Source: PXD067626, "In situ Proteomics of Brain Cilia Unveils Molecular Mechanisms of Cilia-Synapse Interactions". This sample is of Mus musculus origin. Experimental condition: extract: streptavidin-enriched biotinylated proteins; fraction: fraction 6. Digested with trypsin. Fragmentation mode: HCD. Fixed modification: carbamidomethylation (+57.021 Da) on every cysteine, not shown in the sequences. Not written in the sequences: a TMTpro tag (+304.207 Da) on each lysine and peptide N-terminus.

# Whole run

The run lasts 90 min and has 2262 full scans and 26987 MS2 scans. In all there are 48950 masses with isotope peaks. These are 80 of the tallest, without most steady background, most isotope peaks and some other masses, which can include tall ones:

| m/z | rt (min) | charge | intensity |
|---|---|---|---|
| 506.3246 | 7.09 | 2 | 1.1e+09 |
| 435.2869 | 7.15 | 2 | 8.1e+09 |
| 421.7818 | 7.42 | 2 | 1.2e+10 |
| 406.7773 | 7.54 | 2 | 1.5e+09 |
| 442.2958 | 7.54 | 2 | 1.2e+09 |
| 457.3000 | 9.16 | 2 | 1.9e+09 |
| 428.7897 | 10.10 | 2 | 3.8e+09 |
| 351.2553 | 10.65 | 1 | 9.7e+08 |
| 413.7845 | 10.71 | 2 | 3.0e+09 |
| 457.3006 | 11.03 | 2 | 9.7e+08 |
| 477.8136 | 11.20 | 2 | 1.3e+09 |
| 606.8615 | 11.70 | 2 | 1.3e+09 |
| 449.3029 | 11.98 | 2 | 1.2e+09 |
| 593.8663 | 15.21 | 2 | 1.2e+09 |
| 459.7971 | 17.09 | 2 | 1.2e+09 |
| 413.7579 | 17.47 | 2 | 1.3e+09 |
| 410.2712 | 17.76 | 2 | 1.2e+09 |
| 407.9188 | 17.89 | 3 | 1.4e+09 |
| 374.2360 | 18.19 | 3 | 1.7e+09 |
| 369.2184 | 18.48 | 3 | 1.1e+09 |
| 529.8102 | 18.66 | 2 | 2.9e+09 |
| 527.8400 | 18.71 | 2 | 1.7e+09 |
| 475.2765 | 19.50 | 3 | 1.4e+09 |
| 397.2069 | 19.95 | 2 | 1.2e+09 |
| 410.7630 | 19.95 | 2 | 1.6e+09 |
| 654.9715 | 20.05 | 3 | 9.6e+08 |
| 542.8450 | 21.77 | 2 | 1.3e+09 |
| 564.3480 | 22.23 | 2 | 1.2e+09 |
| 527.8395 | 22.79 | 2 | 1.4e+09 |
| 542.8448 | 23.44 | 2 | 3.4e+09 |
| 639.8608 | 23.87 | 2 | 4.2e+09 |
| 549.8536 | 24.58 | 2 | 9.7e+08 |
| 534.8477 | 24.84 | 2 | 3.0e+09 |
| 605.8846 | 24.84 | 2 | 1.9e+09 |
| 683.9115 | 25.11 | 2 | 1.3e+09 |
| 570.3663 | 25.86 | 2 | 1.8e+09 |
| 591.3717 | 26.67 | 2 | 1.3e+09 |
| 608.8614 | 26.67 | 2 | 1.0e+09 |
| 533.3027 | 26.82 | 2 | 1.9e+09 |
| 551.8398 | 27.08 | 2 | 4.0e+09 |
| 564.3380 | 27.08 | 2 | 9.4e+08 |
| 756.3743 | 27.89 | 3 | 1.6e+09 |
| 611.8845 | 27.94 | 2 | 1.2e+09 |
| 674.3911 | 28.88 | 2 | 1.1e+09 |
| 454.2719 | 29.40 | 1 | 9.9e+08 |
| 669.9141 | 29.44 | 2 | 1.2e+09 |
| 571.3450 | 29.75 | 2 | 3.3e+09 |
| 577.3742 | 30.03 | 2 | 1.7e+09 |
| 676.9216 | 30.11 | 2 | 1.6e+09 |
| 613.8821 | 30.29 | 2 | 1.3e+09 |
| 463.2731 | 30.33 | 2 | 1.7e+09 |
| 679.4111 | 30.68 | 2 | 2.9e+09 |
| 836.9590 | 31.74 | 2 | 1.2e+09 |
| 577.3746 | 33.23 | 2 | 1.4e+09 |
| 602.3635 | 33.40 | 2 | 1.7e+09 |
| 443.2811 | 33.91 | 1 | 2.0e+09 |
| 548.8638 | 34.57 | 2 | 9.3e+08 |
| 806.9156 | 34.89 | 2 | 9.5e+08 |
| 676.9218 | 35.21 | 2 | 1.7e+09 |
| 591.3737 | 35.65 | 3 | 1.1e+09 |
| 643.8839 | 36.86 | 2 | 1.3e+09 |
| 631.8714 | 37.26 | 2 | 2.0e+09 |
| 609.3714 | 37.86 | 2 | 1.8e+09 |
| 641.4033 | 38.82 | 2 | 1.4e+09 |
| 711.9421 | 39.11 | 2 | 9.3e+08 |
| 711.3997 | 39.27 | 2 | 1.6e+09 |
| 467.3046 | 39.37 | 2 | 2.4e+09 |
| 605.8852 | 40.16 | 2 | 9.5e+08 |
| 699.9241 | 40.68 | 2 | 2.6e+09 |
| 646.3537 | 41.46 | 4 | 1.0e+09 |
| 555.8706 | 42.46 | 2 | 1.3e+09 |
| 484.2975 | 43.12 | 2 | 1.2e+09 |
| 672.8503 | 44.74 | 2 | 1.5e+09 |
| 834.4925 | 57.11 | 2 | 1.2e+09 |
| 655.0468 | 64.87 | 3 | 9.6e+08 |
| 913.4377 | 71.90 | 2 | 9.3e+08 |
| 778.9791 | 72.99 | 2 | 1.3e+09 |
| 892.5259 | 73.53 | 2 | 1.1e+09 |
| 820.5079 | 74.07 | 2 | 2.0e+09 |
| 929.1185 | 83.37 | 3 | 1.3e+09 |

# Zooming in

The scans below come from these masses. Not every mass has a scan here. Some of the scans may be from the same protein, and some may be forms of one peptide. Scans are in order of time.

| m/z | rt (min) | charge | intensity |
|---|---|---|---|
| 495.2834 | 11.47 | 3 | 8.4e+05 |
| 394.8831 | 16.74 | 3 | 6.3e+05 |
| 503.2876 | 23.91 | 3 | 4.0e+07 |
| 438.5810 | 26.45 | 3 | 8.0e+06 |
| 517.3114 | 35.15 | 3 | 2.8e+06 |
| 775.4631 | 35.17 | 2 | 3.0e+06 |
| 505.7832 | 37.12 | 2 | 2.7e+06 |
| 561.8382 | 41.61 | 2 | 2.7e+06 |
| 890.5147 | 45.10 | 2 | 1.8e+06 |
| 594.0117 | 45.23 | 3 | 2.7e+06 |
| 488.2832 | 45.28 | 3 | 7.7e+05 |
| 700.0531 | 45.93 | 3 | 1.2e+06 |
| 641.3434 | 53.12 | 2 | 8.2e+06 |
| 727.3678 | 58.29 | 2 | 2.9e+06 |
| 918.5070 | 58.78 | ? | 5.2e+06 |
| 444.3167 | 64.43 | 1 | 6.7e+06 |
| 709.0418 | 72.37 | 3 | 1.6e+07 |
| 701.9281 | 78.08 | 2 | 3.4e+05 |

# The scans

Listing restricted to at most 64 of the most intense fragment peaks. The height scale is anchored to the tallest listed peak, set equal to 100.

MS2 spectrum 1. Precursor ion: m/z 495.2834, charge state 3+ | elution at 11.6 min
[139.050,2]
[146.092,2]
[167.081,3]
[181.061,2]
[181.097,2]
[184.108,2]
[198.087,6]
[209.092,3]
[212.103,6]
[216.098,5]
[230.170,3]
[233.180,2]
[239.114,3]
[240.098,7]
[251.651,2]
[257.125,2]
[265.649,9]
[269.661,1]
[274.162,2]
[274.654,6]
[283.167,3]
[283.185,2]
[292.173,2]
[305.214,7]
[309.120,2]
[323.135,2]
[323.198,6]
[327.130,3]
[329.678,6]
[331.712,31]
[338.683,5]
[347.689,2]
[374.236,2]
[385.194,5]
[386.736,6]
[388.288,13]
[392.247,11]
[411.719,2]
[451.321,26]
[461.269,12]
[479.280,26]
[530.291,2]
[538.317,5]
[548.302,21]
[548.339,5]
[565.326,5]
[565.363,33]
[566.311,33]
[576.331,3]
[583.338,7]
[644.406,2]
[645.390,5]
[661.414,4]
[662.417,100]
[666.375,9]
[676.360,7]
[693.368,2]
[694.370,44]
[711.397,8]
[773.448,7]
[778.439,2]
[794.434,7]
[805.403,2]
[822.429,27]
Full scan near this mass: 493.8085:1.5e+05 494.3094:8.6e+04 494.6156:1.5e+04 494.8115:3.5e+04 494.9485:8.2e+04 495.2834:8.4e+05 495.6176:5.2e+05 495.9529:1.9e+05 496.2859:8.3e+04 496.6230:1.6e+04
Possible identities:
* SSSQQPNK (0.99)
Protein: Diacylglycerol kinase beta (Dgkb, Q6NS52)
Matched peaks:
- 451.321: y(1)
- 565.363: y(2)
- 283.185: y(2)++
- 662.417: y(3)
- 331.712: y(3)++
- 392.247: b(1)
- 479.280: b(2)
- 566.311: b(3)
- 694.370: b(4)
- 822.429: b(5)
- 548.339: y(2)-NH3
- 644.406: y(3)-H2O
- 645.390: y(3)-NH3
- 323.198: y(3)-NH3++
- 773.448: y(4)-NH3
- 461.269: b(2)-H2O
- 548.302: b(3)-H2O
- 676.360: b(4)-H2O
- 805.403: b(5)-NH3
- 538.317: a(3)
- 666.375: a(4)
- 794.434: a(5)
- 184.108: internal PN-CO
- 198.087: internal SQ-H2O
- 212.103: internal PN
- 216.098: internal SQ
- 257.125: internal QQ
- 305.214: intact tag

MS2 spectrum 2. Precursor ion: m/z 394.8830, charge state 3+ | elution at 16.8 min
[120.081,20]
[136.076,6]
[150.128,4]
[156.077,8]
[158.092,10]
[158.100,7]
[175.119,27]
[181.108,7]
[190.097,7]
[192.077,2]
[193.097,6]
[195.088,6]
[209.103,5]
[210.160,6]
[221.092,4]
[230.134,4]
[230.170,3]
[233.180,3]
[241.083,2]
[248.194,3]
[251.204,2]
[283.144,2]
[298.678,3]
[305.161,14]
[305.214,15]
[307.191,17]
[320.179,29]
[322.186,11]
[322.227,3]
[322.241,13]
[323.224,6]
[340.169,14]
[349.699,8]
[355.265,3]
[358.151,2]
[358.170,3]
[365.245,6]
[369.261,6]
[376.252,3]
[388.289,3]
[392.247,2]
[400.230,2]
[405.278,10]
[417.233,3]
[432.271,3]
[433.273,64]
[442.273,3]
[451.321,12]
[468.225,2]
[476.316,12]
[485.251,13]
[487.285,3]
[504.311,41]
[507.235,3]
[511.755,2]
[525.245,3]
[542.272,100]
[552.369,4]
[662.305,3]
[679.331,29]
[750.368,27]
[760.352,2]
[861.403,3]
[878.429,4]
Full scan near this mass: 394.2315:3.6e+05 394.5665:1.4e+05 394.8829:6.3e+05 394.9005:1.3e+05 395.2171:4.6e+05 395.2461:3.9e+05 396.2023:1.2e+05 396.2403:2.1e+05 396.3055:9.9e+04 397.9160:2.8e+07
Possible identities:
* QAHGYFR (0.99)
Protein: Serine/threonine-protein kinase STK11 (Stk11, Q9WTK7)
Matched peaks:
- 175.119: y(1)
- 322.186: y(2)
- 485.251: y(3)
- 542.272: y(4)
- 679.331: y(5)
- 340.169: y(5)++
- 750.368: y(6)
- 433.273: b(1)
- 504.311: b(2)
- 349.699: b(4)++
- 158.092: y(1)-NH3
- 305.161: y(2)-NH3
- 468.225: y(3)-NH3
- 525.245: y(4)-NH3
- 662.305: y(5)-NH3
- 487.285: b(2)-NH3
- 405.278: a(1)
- 476.316: a(2)
- 181.108: internal AH-CO
- 193.097: internal GY-CO
- 195.088: internal HG
- 209.103: internal AH
- 221.092: internal GY
- 358.151: internal HGY
- 120.081: imm F
- 136.076: imm Y
- 305.214: intact tag

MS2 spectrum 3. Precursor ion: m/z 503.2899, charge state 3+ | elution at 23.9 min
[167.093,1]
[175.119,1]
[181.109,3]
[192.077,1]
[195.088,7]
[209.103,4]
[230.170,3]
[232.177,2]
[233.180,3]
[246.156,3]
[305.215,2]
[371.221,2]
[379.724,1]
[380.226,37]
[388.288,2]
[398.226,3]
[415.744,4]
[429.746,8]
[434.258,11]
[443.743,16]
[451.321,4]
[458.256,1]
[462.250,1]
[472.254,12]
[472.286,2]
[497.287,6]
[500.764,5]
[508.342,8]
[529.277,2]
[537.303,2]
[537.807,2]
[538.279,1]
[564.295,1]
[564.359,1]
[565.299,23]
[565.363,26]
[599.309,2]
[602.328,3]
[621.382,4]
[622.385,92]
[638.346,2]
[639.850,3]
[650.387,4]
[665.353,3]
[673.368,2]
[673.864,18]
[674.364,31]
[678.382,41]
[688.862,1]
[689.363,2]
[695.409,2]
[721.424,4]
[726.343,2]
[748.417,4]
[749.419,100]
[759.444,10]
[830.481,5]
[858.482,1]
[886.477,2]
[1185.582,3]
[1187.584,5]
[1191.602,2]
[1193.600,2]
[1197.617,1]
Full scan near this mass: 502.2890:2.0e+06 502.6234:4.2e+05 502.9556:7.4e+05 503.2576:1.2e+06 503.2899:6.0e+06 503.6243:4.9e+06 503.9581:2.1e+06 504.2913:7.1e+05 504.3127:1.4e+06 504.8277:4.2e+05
Possible identities:
* EMLAHGGGK (0.99)
Protein: Mitochondrial intermediate peptidase (Mipep, A6H611)
Matched peaks:
- 451.321: y(1)
- 508.342: y(2)
- 565.363: y(3)
- 622.385: y(4)
- 759.444: y(5)
- 380.226: y(5)++
- 830.481: y(6)
- 415.744: y(6)++
- 472.286: y(7)++
- 537.807: y(8)++
- 434.258: b(1)
- 565.299: b(2)
- 678.382: b(3)
- 749.419: b(4)
- 886.477: b(5)
- 443.743: b(5)++
- 472.254: b(6)++
- 500.764: b(7)++
- 529.277: b(8)++
- 537.303: a(2)
- 650.387: a(3)
- 721.424: a(4)
- 858.482: a(5)
- 497.287: precursor-H2O+++
- 167.093: internal HG-CO
- 181.109: internal AH-CO
- 195.088: internal HG
- 209.103: internal AH
- 305.215: intact tag

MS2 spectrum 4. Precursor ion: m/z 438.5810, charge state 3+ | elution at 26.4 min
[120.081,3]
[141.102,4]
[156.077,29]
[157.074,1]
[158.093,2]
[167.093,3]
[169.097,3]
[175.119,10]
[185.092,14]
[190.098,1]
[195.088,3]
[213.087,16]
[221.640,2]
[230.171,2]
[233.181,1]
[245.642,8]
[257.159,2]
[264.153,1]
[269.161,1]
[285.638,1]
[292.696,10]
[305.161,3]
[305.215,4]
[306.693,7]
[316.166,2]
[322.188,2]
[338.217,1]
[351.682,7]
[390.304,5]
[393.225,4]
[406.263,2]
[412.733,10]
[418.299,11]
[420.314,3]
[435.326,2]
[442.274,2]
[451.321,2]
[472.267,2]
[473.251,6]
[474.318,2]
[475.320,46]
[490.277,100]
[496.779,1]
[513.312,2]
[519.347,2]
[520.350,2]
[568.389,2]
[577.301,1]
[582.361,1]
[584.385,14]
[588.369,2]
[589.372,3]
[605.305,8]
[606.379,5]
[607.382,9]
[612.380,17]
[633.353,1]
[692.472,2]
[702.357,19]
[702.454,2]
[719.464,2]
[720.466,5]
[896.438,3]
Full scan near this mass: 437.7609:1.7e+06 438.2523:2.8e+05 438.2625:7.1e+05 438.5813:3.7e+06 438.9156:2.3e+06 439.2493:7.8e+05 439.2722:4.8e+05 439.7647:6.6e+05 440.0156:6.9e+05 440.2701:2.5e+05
Possible identities:
* IGHPDPAFR (0.99)
Protein: Mitochondrial intermediate peptidase (Mipep, A6H611)
Matched peaks:
- 175.119: y(1)
- 322.188: y(2)
- 393.225: y(3)
- 490.277: y(4)
- 245.642: y(4)++
- 605.305: y(5)
- 702.357: y(6)
- 351.682: y(6)++
- 896.438: y(8)
- 418.299: b(1)
- 475.320: b(2)
- 612.380: b(3)
- 306.693: b(3)++
- 412.733: b(5)++
- 496.779: b(7)++
- 158.093: y(1)-NH3
- 305.161: y(2)-NH3
- 472.267: y(4)-H2O
- 473.251: y(4)-NH3
- 390.304: a(1)
- 584.385: a(3)
- 141.102: internal PA-CO
- 167.093: internal GH-CO
- 169.097: internal PA
- 185.092: internal PD-CO
- 195.088: internal GH
- 213.087: internal PD
- 316.166: internal PAF
- 120.081: imm F
- 305.215: intact tag

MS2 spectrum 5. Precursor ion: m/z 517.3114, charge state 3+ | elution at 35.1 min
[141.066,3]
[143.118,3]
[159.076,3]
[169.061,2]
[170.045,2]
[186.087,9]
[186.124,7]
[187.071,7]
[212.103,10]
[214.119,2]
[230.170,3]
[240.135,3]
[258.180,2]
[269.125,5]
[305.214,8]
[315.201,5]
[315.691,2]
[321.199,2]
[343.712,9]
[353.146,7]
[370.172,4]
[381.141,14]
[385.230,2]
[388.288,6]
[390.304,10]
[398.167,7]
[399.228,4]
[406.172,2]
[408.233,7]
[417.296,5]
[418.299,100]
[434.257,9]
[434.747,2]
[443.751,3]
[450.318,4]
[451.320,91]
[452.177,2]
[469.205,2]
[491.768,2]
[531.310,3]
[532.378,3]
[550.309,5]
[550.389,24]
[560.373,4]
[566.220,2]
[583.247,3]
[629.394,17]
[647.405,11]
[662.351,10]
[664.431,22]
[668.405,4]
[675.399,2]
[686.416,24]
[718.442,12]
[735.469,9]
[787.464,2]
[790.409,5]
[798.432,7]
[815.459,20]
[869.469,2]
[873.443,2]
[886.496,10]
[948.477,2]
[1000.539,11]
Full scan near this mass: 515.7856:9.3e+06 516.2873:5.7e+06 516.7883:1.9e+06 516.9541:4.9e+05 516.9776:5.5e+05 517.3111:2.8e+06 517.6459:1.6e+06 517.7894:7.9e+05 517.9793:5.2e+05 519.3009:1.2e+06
Possible identities:
* IPNGEANVK (0.99)
Protein: Serine/threonine-protein kinase STK11 (Stk11, Q9WTK7)
Matched peaks:
- 451.320: y(1)
- 550.389: y(2)
- 664.431: y(3)
- 735.469: y(4)
- 418.299: b(1)
- 629.394: b(3)
- 686.416: b(4)
- 815.459: b(5)
- 886.496: b(6)
- 1000.539: b(7)
- 532.378: y(2)-H2O
- 647.405: y(3)-NH3
- 718.442: y(4)-NH3
- 668.405: b(4)-H2O
- 798.432: b(5)-NH3
- 869.469: b(6)-NH3
- 390.304: a(1)
- 787.464: a(5)
- 159.076: internal GE-CO
- 169.061: internal GE-H2O
- 186.087: internal AN
- 186.124: internal NV-CO
- 187.071: internal GE
- 212.103: internal PN
- 214.119: internal NV
- 269.125: internal PNG
- 398.167: internal PNGE
- 469.205: internal PNGEA
- 583.247: internal PNGEAN
- 305.214: intact tag

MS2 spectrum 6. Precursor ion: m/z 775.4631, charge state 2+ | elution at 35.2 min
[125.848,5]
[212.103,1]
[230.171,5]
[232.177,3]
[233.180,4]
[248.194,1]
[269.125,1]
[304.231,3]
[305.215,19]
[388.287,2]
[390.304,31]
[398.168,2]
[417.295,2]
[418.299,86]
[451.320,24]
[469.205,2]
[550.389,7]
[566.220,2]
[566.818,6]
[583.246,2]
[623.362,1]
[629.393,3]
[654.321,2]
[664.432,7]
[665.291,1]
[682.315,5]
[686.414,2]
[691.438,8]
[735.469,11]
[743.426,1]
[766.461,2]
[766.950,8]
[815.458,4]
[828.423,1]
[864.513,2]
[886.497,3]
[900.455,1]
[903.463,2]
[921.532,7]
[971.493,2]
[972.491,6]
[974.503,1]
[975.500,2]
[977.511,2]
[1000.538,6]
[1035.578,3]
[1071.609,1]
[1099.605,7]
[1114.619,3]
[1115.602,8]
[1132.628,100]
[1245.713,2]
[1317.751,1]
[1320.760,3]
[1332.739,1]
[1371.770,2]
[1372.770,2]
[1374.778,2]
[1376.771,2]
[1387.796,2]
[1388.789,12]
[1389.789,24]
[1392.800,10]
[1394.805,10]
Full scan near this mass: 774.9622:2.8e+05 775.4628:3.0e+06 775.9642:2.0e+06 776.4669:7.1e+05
Same neutral mass as scan 5, at another charge and at about the same time. Recurring here: that scan's b(4), b(5), b(6), b(7), y(1), y(2), y(3) and y(4).
Possible identities:
* IPNGEANVK (0.99)
Protein: Serine/threonine-protein kinase STK11 (Stk11, Q9WTK7)
Matched peaks:
- 451.320: y(1)
- 550.389: y(2)
- 664.432: y(3)
- 735.469: y(4)
- 864.513: y(5)
- 921.532: y(6)
- 1035.578: y(7)
- 1132.628: y(8)
- 566.818: y(8)++
- 418.299: b(1)
- 629.393: b(3)
- 686.414: b(4)
- 815.458: b(5)
- 886.497: b(6)
- 1000.538: b(7)
- 1099.605: b(8)
- 1114.619: y(8)-H2O
- 1115.602: y(8)-NH3
- 390.304: a(1)
- 1071.609: a(8)
- 766.461: precursor-H2O++
- 766.950: precursor-NH3++
- 212.103: internal PN
- 269.125: internal PNG
- 398.168: internal PNGE
- 469.205: internal PNGEA
- 583.246: internal PNGEAN
- 305.215: intact tag

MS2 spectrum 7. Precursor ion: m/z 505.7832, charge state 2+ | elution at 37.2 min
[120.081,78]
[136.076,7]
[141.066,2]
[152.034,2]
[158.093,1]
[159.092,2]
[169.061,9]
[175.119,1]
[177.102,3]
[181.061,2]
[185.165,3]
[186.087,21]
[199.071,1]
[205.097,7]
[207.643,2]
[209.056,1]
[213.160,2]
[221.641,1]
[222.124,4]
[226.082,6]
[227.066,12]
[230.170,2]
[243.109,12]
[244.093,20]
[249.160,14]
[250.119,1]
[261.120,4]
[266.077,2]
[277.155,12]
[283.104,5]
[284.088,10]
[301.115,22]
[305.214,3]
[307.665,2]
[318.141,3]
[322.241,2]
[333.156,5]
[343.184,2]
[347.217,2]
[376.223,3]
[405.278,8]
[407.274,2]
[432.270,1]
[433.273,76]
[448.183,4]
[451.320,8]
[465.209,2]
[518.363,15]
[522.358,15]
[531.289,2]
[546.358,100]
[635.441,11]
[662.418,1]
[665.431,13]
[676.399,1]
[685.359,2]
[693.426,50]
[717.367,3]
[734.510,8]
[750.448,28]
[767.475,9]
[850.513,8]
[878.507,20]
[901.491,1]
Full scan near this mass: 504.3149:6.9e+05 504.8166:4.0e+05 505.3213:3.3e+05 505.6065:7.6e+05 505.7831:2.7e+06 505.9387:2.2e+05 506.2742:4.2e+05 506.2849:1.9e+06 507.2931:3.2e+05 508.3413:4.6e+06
Possible identities:
* IQFGGAN (0.75)
* QIFGGAN (0.05)
Protein: Glutamate receptor 2 (Gria2, P23819), if the peptide is right
Matched peaks for the leading candidate:
- 261.120: y(3)
- 318.141: y(4)
- 465.209: y(5)
- 546.358: b(2)
- 693.426: b(3)
- 750.448: b(4)
- 878.507: b(6)
- 186.087: y(2)-H2O
- 243.109: y(3)-H2O
- 244.093: y(3)-NH3
- 301.115: y(4)-NH3
- 448.183: y(5)-NH3
- 676.399: b(3)-NH3
- 518.363: a(2)
- 665.431: a(3)
- 850.513: a(6)
- 177.102: internal FG-CO
- 205.097: internal FG
- 333.156: internal QFG
- 120.081: imm F
- 305.214: intact tag

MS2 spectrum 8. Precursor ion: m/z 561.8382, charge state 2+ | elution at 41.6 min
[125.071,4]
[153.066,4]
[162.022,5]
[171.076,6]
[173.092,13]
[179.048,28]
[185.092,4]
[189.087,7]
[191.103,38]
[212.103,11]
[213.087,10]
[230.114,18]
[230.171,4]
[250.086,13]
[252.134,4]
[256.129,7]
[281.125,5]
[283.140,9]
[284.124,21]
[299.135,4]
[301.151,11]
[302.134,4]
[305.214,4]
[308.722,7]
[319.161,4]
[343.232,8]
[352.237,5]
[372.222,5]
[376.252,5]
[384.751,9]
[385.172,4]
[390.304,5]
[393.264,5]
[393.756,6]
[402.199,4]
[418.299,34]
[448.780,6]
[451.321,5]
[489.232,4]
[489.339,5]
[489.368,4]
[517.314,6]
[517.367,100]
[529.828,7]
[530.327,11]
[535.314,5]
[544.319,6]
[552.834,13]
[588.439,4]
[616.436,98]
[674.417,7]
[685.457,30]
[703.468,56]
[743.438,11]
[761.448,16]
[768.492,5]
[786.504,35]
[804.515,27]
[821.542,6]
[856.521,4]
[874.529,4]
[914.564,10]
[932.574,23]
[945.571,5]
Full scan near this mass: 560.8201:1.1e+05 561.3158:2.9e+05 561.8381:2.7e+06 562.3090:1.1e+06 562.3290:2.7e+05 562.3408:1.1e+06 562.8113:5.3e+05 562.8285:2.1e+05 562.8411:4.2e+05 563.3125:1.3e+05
Possible identities:
* LVVSTQTA (0.99)
Protein: Albumin (ALB, P02769, Bos taurus), a common contaminant
Matched peaks:
- 191.103: y(2)
- 319.161: y(3)
- 418.299: b(1)
- 517.367: b(2)
- 616.436: b(3)
- 703.468: b(4)
- 804.515: b(5)
- 932.574: b(6)
- 173.092: y(2)-H2O
- 301.151: y(3)-H2O
- 302.134: y(3)-NH3
- 402.199: y(4)-H2O
- 489.232: y(5)-H2O
- 685.457: b(4)-H2O
- 786.504: b(5)-H2O
- 914.564: b(6)-H2O
- 390.304: a(1)
- 489.368: a(2)
- 588.439: a(3)
- 552.834: precursor-H2O++
- 171.076: internal ST-H2O
- 189.087: internal ST
- 212.103: internal TQ-H2O
- 230.114: internal TQ
- 305.214: intact tag

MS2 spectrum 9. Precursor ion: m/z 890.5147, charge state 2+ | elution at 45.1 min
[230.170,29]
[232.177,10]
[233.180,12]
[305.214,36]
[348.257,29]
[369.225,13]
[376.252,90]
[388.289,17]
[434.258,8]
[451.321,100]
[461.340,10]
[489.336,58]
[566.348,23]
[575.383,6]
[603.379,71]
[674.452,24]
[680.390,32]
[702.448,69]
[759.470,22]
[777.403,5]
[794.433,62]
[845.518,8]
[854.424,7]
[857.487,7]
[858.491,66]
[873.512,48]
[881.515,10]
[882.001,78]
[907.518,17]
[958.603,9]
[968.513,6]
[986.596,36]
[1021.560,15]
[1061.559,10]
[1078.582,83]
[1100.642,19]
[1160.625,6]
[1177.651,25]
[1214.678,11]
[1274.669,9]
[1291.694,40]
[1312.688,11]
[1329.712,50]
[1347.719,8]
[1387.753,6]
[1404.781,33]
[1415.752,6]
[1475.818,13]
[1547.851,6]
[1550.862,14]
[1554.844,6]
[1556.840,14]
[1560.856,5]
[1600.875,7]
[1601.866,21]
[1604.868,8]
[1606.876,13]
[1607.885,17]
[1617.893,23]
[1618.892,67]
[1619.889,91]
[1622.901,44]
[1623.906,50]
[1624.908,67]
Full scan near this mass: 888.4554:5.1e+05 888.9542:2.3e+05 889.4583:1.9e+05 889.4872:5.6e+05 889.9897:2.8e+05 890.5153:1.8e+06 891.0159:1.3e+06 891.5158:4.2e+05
Possible identities:
* AINVGNINNDK (0.99)
Protein: Glutamate receptor 2 (Gria2, P23819)
Matched peaks:
- 451.321: y(1)
- 566.348: y(2)
- 680.390: y(3)
- 794.433: y(4)
- 907.518: y(5)
- 1021.560: y(6)
- 1078.582: y(7)
- 1177.651: y(8)
- 1291.694: y(9)
- 1404.781: y(10)
- 376.252: b(1)
- 489.336: b(2)
- 603.379: b(3)
- 702.448: b(4)
- 759.470: b(5)
- 873.512: b(6)
- 986.596: b(7)
- 1100.642: b(8)
- 1214.678: b(9)
- 1329.712: b(10)
- 777.403: y(4)-NH3
- 1061.559: y(7)-NH3
- 1160.625: y(8)-NH3
- 1274.669: y(9)-NH3
- 1387.753: y(10)-NH3
- 1312.688: b(10)-NH3
- 348.257: a(1)
- 461.340: a(2)
- 575.383: a(3)
- 674.452: a(4)
- 845.518: a(6)
- 958.603: a(7)
- 881.515: precursor-H2O++
- 882.001: precursor-NH3++
- 305.214: intact tag

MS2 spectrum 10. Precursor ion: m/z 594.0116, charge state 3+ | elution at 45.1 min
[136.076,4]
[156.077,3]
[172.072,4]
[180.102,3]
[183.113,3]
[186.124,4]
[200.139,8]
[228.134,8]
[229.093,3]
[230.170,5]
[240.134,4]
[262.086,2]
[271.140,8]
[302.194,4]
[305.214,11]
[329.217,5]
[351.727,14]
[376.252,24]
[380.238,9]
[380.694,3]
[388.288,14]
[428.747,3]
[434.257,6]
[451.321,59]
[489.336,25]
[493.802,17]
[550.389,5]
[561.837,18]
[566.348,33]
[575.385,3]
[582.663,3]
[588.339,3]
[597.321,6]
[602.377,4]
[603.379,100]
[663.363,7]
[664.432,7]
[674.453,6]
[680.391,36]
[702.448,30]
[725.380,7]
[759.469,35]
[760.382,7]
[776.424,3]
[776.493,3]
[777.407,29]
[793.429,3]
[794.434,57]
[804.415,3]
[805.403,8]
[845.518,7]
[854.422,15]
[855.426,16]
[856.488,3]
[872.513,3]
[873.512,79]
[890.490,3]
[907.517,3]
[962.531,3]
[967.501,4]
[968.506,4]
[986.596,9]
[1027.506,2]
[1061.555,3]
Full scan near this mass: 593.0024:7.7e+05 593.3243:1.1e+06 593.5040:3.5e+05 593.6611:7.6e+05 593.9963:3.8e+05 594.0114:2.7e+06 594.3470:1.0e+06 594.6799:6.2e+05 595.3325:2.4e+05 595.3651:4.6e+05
Same neutral mass as scan 9, at another charge and at about the same time. Shared peaks include scan 9's b(5), b(6), b(7), y(1), y(2), y(3), y(4) and y(5).
Possible identities:
* AINVGNINNDK (0.99)
Protein: Glutamate receptor 2 (Gria2, P23819)
Matched peaks:
- 451.321: y(1)
- 566.348: y(2)
- 680.391: y(3)
- 794.434: y(4)
- 907.517: y(5)
- 376.252: b(1)
- 489.336: b(2)
- 603.379: b(3)
- 702.448: b(4)
- 759.469: b(5)
- 873.512: b(6)
- 986.596: b(7)
- 663.363: y(3)-NH3
- 776.424: y(4)-H2O
- 777.407: y(4)-NH3
- 890.490: y(5)-NH3
- 1061.555: y(7)-NH3
- 856.488: b(6)-NH3
- 575.385: a(3)
- 674.453: a(4)
- 845.518: a(6)
- 588.339: precursor-NH3+++
- 172.072: internal GN
- 200.139: internal IN-CO
- 228.134: internal IN
- 229.093: internal NN
- 271.140: internal NVG
- 305.214: intact tag

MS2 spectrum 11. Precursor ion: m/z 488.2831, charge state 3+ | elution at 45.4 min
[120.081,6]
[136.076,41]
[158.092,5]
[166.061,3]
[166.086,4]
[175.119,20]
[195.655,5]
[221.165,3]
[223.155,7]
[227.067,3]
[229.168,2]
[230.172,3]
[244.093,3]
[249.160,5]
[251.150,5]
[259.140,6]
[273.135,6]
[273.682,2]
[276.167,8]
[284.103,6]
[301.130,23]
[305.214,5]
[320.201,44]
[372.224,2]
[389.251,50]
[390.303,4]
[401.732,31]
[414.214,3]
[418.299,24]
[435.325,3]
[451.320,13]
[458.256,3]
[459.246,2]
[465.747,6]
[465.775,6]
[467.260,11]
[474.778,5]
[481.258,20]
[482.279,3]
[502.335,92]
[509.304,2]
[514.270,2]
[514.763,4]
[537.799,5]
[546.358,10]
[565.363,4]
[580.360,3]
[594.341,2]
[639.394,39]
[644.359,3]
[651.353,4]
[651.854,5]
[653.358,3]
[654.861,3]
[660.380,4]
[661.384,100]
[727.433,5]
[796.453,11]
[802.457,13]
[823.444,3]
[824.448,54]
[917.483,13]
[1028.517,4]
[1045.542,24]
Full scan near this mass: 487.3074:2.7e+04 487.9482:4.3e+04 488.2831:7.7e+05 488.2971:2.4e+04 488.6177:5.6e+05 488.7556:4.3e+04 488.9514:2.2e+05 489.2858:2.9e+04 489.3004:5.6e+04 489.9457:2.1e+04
Possible identities:
* IQDYHILTR (0.99)
Protein: Tyrosine-protein kinase JAK2 (Jak2, Q62120)
Matched peaks:
- 175.119: y(1)
- 276.167: y(2)
- 389.251: y(3)
- 502.335: y(4)
- 639.394: y(5)
- 320.201: y(5)++
- 802.457: y(6)
- 401.732: y(6)++
- 917.483: y(7)
- 459.246: y(7)++
- 1045.542: y(8)
- 418.299: b(1)
- 546.358: b(2)
- 661.384: b(3)
- 824.448: b(4)
- 481.258: b(5)++
- 537.799: b(6)++
- 594.341: b(7)++
- 158.092: y(1)-NH3
- 259.140: y(2)-NH3
- 372.224: y(3)-NH3
- 1028.517: y(8)-NH3
- 514.270: y(8)-H2O++
- 514.763: y(8)-NH3++
- 644.359: b(3)-NH3
- 390.303: a(1)
- 796.453: a(4)
- 482.279: precursor-H2O+++
- 223.155: internal HI-CO
- 244.093: internal QD
- 251.150: internal HI
- 273.135: internal YH-CO
- 301.130: internal YH
- 414.214: internal YHI
- 136.076: imm Y
- 305.214: intact tag

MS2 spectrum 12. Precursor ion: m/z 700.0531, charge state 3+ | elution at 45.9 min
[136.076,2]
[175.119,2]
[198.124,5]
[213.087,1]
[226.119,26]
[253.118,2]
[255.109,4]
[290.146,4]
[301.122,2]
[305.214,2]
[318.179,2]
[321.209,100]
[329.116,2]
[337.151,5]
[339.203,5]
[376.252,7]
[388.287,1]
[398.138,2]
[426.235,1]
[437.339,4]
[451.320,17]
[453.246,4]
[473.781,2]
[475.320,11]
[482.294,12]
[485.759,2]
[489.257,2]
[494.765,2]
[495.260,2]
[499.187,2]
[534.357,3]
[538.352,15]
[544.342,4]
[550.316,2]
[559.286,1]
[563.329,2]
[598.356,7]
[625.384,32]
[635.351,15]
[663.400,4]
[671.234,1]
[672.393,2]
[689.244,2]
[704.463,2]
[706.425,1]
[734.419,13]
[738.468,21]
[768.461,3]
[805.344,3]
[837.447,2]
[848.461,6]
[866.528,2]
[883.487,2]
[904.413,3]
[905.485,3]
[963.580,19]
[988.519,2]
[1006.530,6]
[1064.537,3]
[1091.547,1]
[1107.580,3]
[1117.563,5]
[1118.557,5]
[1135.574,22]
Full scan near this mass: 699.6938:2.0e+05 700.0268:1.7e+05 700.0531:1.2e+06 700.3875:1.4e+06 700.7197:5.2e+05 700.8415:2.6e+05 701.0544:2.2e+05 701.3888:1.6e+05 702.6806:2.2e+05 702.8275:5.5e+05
Possible identities:
* AVCVNGTEPQLSSK (0.99)
Protein: Serine/threonine-protein kinase STK11 (Stk11, Q9WTK7)
Matched peaks:
- 451.320: y(1)
- 538.352: y(2)
- 625.384: y(3)
- 738.468: y(4)
- 866.528: y(5)
- 963.580: y(6)
- 482.294: y(6)++
- 376.252: b(1)
- 475.320: b(2)
- 635.351: b(3)
- 734.419: b(4)
- 848.461: b(5)
- 905.485: b(6)
- 1006.530: b(7)
- 1135.574: b(8)
- 473.781: y(6)-NH3++
- 988.519: b(7)-H2O
- 1117.563: b(8)-H2O
- 1118.557: b(8)-NH3
- 706.425: a(4)
- 1107.580: a(8)
- 198.124: internal PQ-CO
- 226.119: internal PQ
- 339.203: internal PQL
- 426.235: internal PQLS
- 305.214: intact tag

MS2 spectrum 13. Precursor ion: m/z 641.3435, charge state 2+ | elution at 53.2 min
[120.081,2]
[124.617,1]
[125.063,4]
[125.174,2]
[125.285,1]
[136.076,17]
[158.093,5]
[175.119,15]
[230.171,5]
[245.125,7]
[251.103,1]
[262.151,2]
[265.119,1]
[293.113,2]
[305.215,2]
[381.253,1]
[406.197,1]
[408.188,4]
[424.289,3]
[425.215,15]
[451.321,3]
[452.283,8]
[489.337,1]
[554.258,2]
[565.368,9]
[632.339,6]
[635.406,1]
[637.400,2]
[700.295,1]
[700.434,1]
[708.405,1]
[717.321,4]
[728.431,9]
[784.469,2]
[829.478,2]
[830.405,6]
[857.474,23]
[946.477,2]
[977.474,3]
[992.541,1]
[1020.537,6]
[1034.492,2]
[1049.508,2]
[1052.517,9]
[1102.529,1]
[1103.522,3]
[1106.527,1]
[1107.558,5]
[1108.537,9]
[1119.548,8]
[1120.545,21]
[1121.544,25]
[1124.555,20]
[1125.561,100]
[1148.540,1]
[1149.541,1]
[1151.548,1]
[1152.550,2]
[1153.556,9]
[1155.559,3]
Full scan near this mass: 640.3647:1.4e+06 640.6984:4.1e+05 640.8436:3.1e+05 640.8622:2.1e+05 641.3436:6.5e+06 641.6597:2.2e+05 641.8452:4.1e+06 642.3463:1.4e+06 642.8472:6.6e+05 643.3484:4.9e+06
Possible identities:
* FLYEYSR (0.98)
Protein: Albumin (ALB, P02769, Bos taurus) (or a close relative), a common contaminant
Matched peaks:
- 175.119: y(1)
- 262.151: y(2)
- 425.215: y(3)
- 554.258: y(4)
- 717.321: y(5)
- 830.405: y(6)
- 452.283: b(1)
- 565.368: b(2)
- 728.431: b(3)
- 857.474: b(4)
- 1020.537: b(5)
- 158.093: y(1)-NH3
- 245.125: y(2)-NH3
- 408.188: y(3)-NH3
- 700.295: y(5)-NH3
- 424.289: a(1)
- 700.434: a(3)
- 829.478: a(4)
- 992.541: a(5)
- 632.339: precursor-H2O++
- 406.197: internal LYE
- 120.081: imm F
- 136.076: imm Y
- 305.215: intact tag

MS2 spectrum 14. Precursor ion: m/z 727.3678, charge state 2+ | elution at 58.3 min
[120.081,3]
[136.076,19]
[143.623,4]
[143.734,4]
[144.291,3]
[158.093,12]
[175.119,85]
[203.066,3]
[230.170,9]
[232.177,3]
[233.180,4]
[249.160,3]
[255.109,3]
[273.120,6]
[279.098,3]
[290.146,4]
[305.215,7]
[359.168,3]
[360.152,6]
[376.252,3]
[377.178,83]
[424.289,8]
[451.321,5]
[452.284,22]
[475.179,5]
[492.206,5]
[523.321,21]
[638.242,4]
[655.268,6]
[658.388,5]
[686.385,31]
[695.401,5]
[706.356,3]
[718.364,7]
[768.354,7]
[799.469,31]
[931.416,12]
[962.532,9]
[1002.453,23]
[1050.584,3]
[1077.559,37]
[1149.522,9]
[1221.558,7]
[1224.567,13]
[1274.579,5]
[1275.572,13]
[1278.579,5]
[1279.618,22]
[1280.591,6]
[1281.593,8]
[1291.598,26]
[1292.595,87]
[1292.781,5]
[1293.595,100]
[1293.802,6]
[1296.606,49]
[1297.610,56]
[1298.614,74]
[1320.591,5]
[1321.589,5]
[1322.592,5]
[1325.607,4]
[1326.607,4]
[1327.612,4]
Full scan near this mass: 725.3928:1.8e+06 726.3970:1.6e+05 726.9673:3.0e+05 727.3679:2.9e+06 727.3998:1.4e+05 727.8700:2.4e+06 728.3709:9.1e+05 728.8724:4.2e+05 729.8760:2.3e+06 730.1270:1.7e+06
Possible identities:
* FAYLYDSDR (0.99)
Protein: Glutamate receptor 2 (Gria2, P23819)
Matched peaks:
- 175.119: y(1)
- 290.146: y(2)
- 377.178: y(3)
- 492.206: y(4)
- 655.268: y(5)
- 768.354: y(6)
- 931.416: y(7)
- 1002.453: y(8)
- 452.284: b(1)
- 523.321: b(2)
- 686.385: b(3)
- 799.469: b(4)
- 962.532: b(5)
- 1077.559: b(6)
- 1279.618: b(8)
- 158.093: y(1)-NH3
- 273.120: y(2)-NH3
- 359.168: y(3)-H2O
- 360.152: y(3)-NH3
- 475.179: y(4)-NH3
- 638.242: y(5)-NH3
- 424.289: a(1)
- 658.388: a(3)
- 718.364: precursor-H2O++
- 203.066: internal DS
- 279.098: internal YD
- 120.081: imm F
- 136.076: imm Y
- 305.215: intact tag

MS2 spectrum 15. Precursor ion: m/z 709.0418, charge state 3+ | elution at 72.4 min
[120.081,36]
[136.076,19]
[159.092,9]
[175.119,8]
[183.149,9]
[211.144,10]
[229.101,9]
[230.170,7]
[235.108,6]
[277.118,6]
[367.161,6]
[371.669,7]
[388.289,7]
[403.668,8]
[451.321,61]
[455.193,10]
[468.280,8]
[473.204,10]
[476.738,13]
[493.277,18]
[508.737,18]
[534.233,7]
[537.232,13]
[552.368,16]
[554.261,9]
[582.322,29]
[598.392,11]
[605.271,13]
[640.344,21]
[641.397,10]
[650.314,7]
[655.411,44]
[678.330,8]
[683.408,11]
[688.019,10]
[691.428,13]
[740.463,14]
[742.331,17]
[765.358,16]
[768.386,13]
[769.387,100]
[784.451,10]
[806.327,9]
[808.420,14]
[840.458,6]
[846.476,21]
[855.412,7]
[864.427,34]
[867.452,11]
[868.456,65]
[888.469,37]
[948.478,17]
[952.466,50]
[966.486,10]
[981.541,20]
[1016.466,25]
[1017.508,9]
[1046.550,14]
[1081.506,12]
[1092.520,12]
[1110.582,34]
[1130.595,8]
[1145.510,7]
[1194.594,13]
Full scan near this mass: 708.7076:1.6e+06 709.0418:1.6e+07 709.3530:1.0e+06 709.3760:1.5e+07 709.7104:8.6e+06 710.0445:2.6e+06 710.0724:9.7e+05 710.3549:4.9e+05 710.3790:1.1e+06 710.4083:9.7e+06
Possible identities:
* YNPEGTIDFEGFK (0.99)
Protein: a variant or close relative of Diacylglycerol kinase beta (Dgkb, Q6NS52)
Matched peaks:
- 451.321: y(1)
- 598.392: y(2)
- 655.411: y(3)
- 784.451: y(4)
- 1046.550: y(6)
- 468.280: b(1)
- 582.322: b(2)
- 808.420: b(4)
- 966.486: b(6)
- 1194.594: b(8)
- 948.478: b(6)-H2O
- 120.081: imm F
- 136.076: imm Y

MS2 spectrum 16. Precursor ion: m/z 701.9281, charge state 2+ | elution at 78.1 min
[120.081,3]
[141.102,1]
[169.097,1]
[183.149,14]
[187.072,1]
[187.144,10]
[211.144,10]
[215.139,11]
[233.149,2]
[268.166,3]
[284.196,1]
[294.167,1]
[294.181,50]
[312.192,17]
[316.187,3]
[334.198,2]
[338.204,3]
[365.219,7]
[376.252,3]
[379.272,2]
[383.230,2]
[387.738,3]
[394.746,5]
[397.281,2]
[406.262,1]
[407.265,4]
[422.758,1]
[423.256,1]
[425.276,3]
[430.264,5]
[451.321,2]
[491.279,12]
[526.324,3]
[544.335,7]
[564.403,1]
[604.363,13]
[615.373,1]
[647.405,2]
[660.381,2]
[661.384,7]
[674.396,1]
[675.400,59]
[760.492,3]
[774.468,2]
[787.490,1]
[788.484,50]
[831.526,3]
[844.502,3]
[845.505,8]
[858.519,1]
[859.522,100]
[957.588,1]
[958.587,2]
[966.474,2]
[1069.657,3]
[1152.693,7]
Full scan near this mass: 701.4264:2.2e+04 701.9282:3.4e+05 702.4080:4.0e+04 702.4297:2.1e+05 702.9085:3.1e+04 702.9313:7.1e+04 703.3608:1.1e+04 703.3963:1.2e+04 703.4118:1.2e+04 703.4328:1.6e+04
Possible identities:
* ADIAIAPLTIT (0.99)
Protein: Glutamate receptor 2 (Gria2, P23819)
Matched peaks:
- 233.149: y(2)
- 334.198: y(3)
- 544.335: y(5)
- 615.373: y(6)
- 376.252: b(1)
- 491.279: b(2)
- 604.363: b(3)
- 675.400: b(4)
- 788.484: b(5)
- 859.522: b(6)
- 1069.657: b(8)
- 215.139: y(2)-H2O
- 316.187: y(3)-H2O
- 526.324: y(5)-H2O
- 1152.693: b(9)-H2O
- 647.405: a(4)
- 760.492: a(5)
- 831.526: a(6)
- 141.102: internal AP-CO
- 169.097: internal AP
- 183.149: internal PL-CO
- 211.144: internal PL
- 294.181: internal PLT-H2O
- 312.192: internal PLT
- 383.230: internal APLT
- 425.276: internal PLTI

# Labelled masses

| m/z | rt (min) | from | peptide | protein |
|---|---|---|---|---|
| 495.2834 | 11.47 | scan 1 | SSSQQPNK | Dgkb |
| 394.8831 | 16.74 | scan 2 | QAHGYFR | Stk11 |
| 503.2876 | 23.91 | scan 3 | EMLAHGGGK | Mipep |
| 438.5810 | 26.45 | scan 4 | IGHPDPAFR | Mipep |
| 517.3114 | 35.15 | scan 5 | IPNGEANVK | Stk11 |
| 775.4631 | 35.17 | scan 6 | IPNGEANVK | Stk11 |
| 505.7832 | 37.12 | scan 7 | IQFGGAN (uncertain) | Gria2, if the peptide is right |
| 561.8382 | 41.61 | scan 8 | LVVSTQTA | ALB of Bos taurus, a contaminant |
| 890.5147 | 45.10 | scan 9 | AINVGNINNDK | Gria2 |
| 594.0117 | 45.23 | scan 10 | AINVGNINNDK | Gria2 |
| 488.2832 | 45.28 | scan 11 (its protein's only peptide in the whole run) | IQDYHILTR | Jak2 (rests on one peptide) |
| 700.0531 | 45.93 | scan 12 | AVCVNGTEPQLSSK | Stk11 |
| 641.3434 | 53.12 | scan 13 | FLYEYSR | ALB of Bos taurus (or a close relative), a contaminant |
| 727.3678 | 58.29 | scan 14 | FAYLYDSDR | Gria2 |
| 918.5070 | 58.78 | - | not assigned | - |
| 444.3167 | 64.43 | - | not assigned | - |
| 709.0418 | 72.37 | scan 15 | YNPEGTIDFEGFK | a variant or close relative of Dgkb |
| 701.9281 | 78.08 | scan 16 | ADIAIAPLTIT | Gria2 |

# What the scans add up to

- Scans 1 and 15: 2 peptides of Diacylglycerol kinase beta (Dgkb, Q6NS52) or of its close relatives.
- Scans 2, 5, 6 and 12: 3 peptides of Serine/threonine-protein kinase STK11 (Stk11, Q9WTK7). These scans cover residues 88-96, 152-158 and 392-405 of its 436 residues.
- Scans 3 and 4: 2 peptides of Mitochondrial intermediate peptidase (Mipep, A6H611). These scans cover residues 125-133 and 664-672 of its 711 residues.
- Scans 8 and 13: 2 peptides of Albumin (ALB, P02769, Bos taurus), a common contaminant. These scans cover residues 353-359 and 598-605 of its 607 residues. 1 of the peptides could also come from a close relative.
- Scans 9, 10, 14 and 16: 3 peptides of Glutamate receptor 2 (Gria2, P23819). These scans cover residues 148-156, 177-187 and 493-503 of its 883 residues. Scan 7 may belong here too.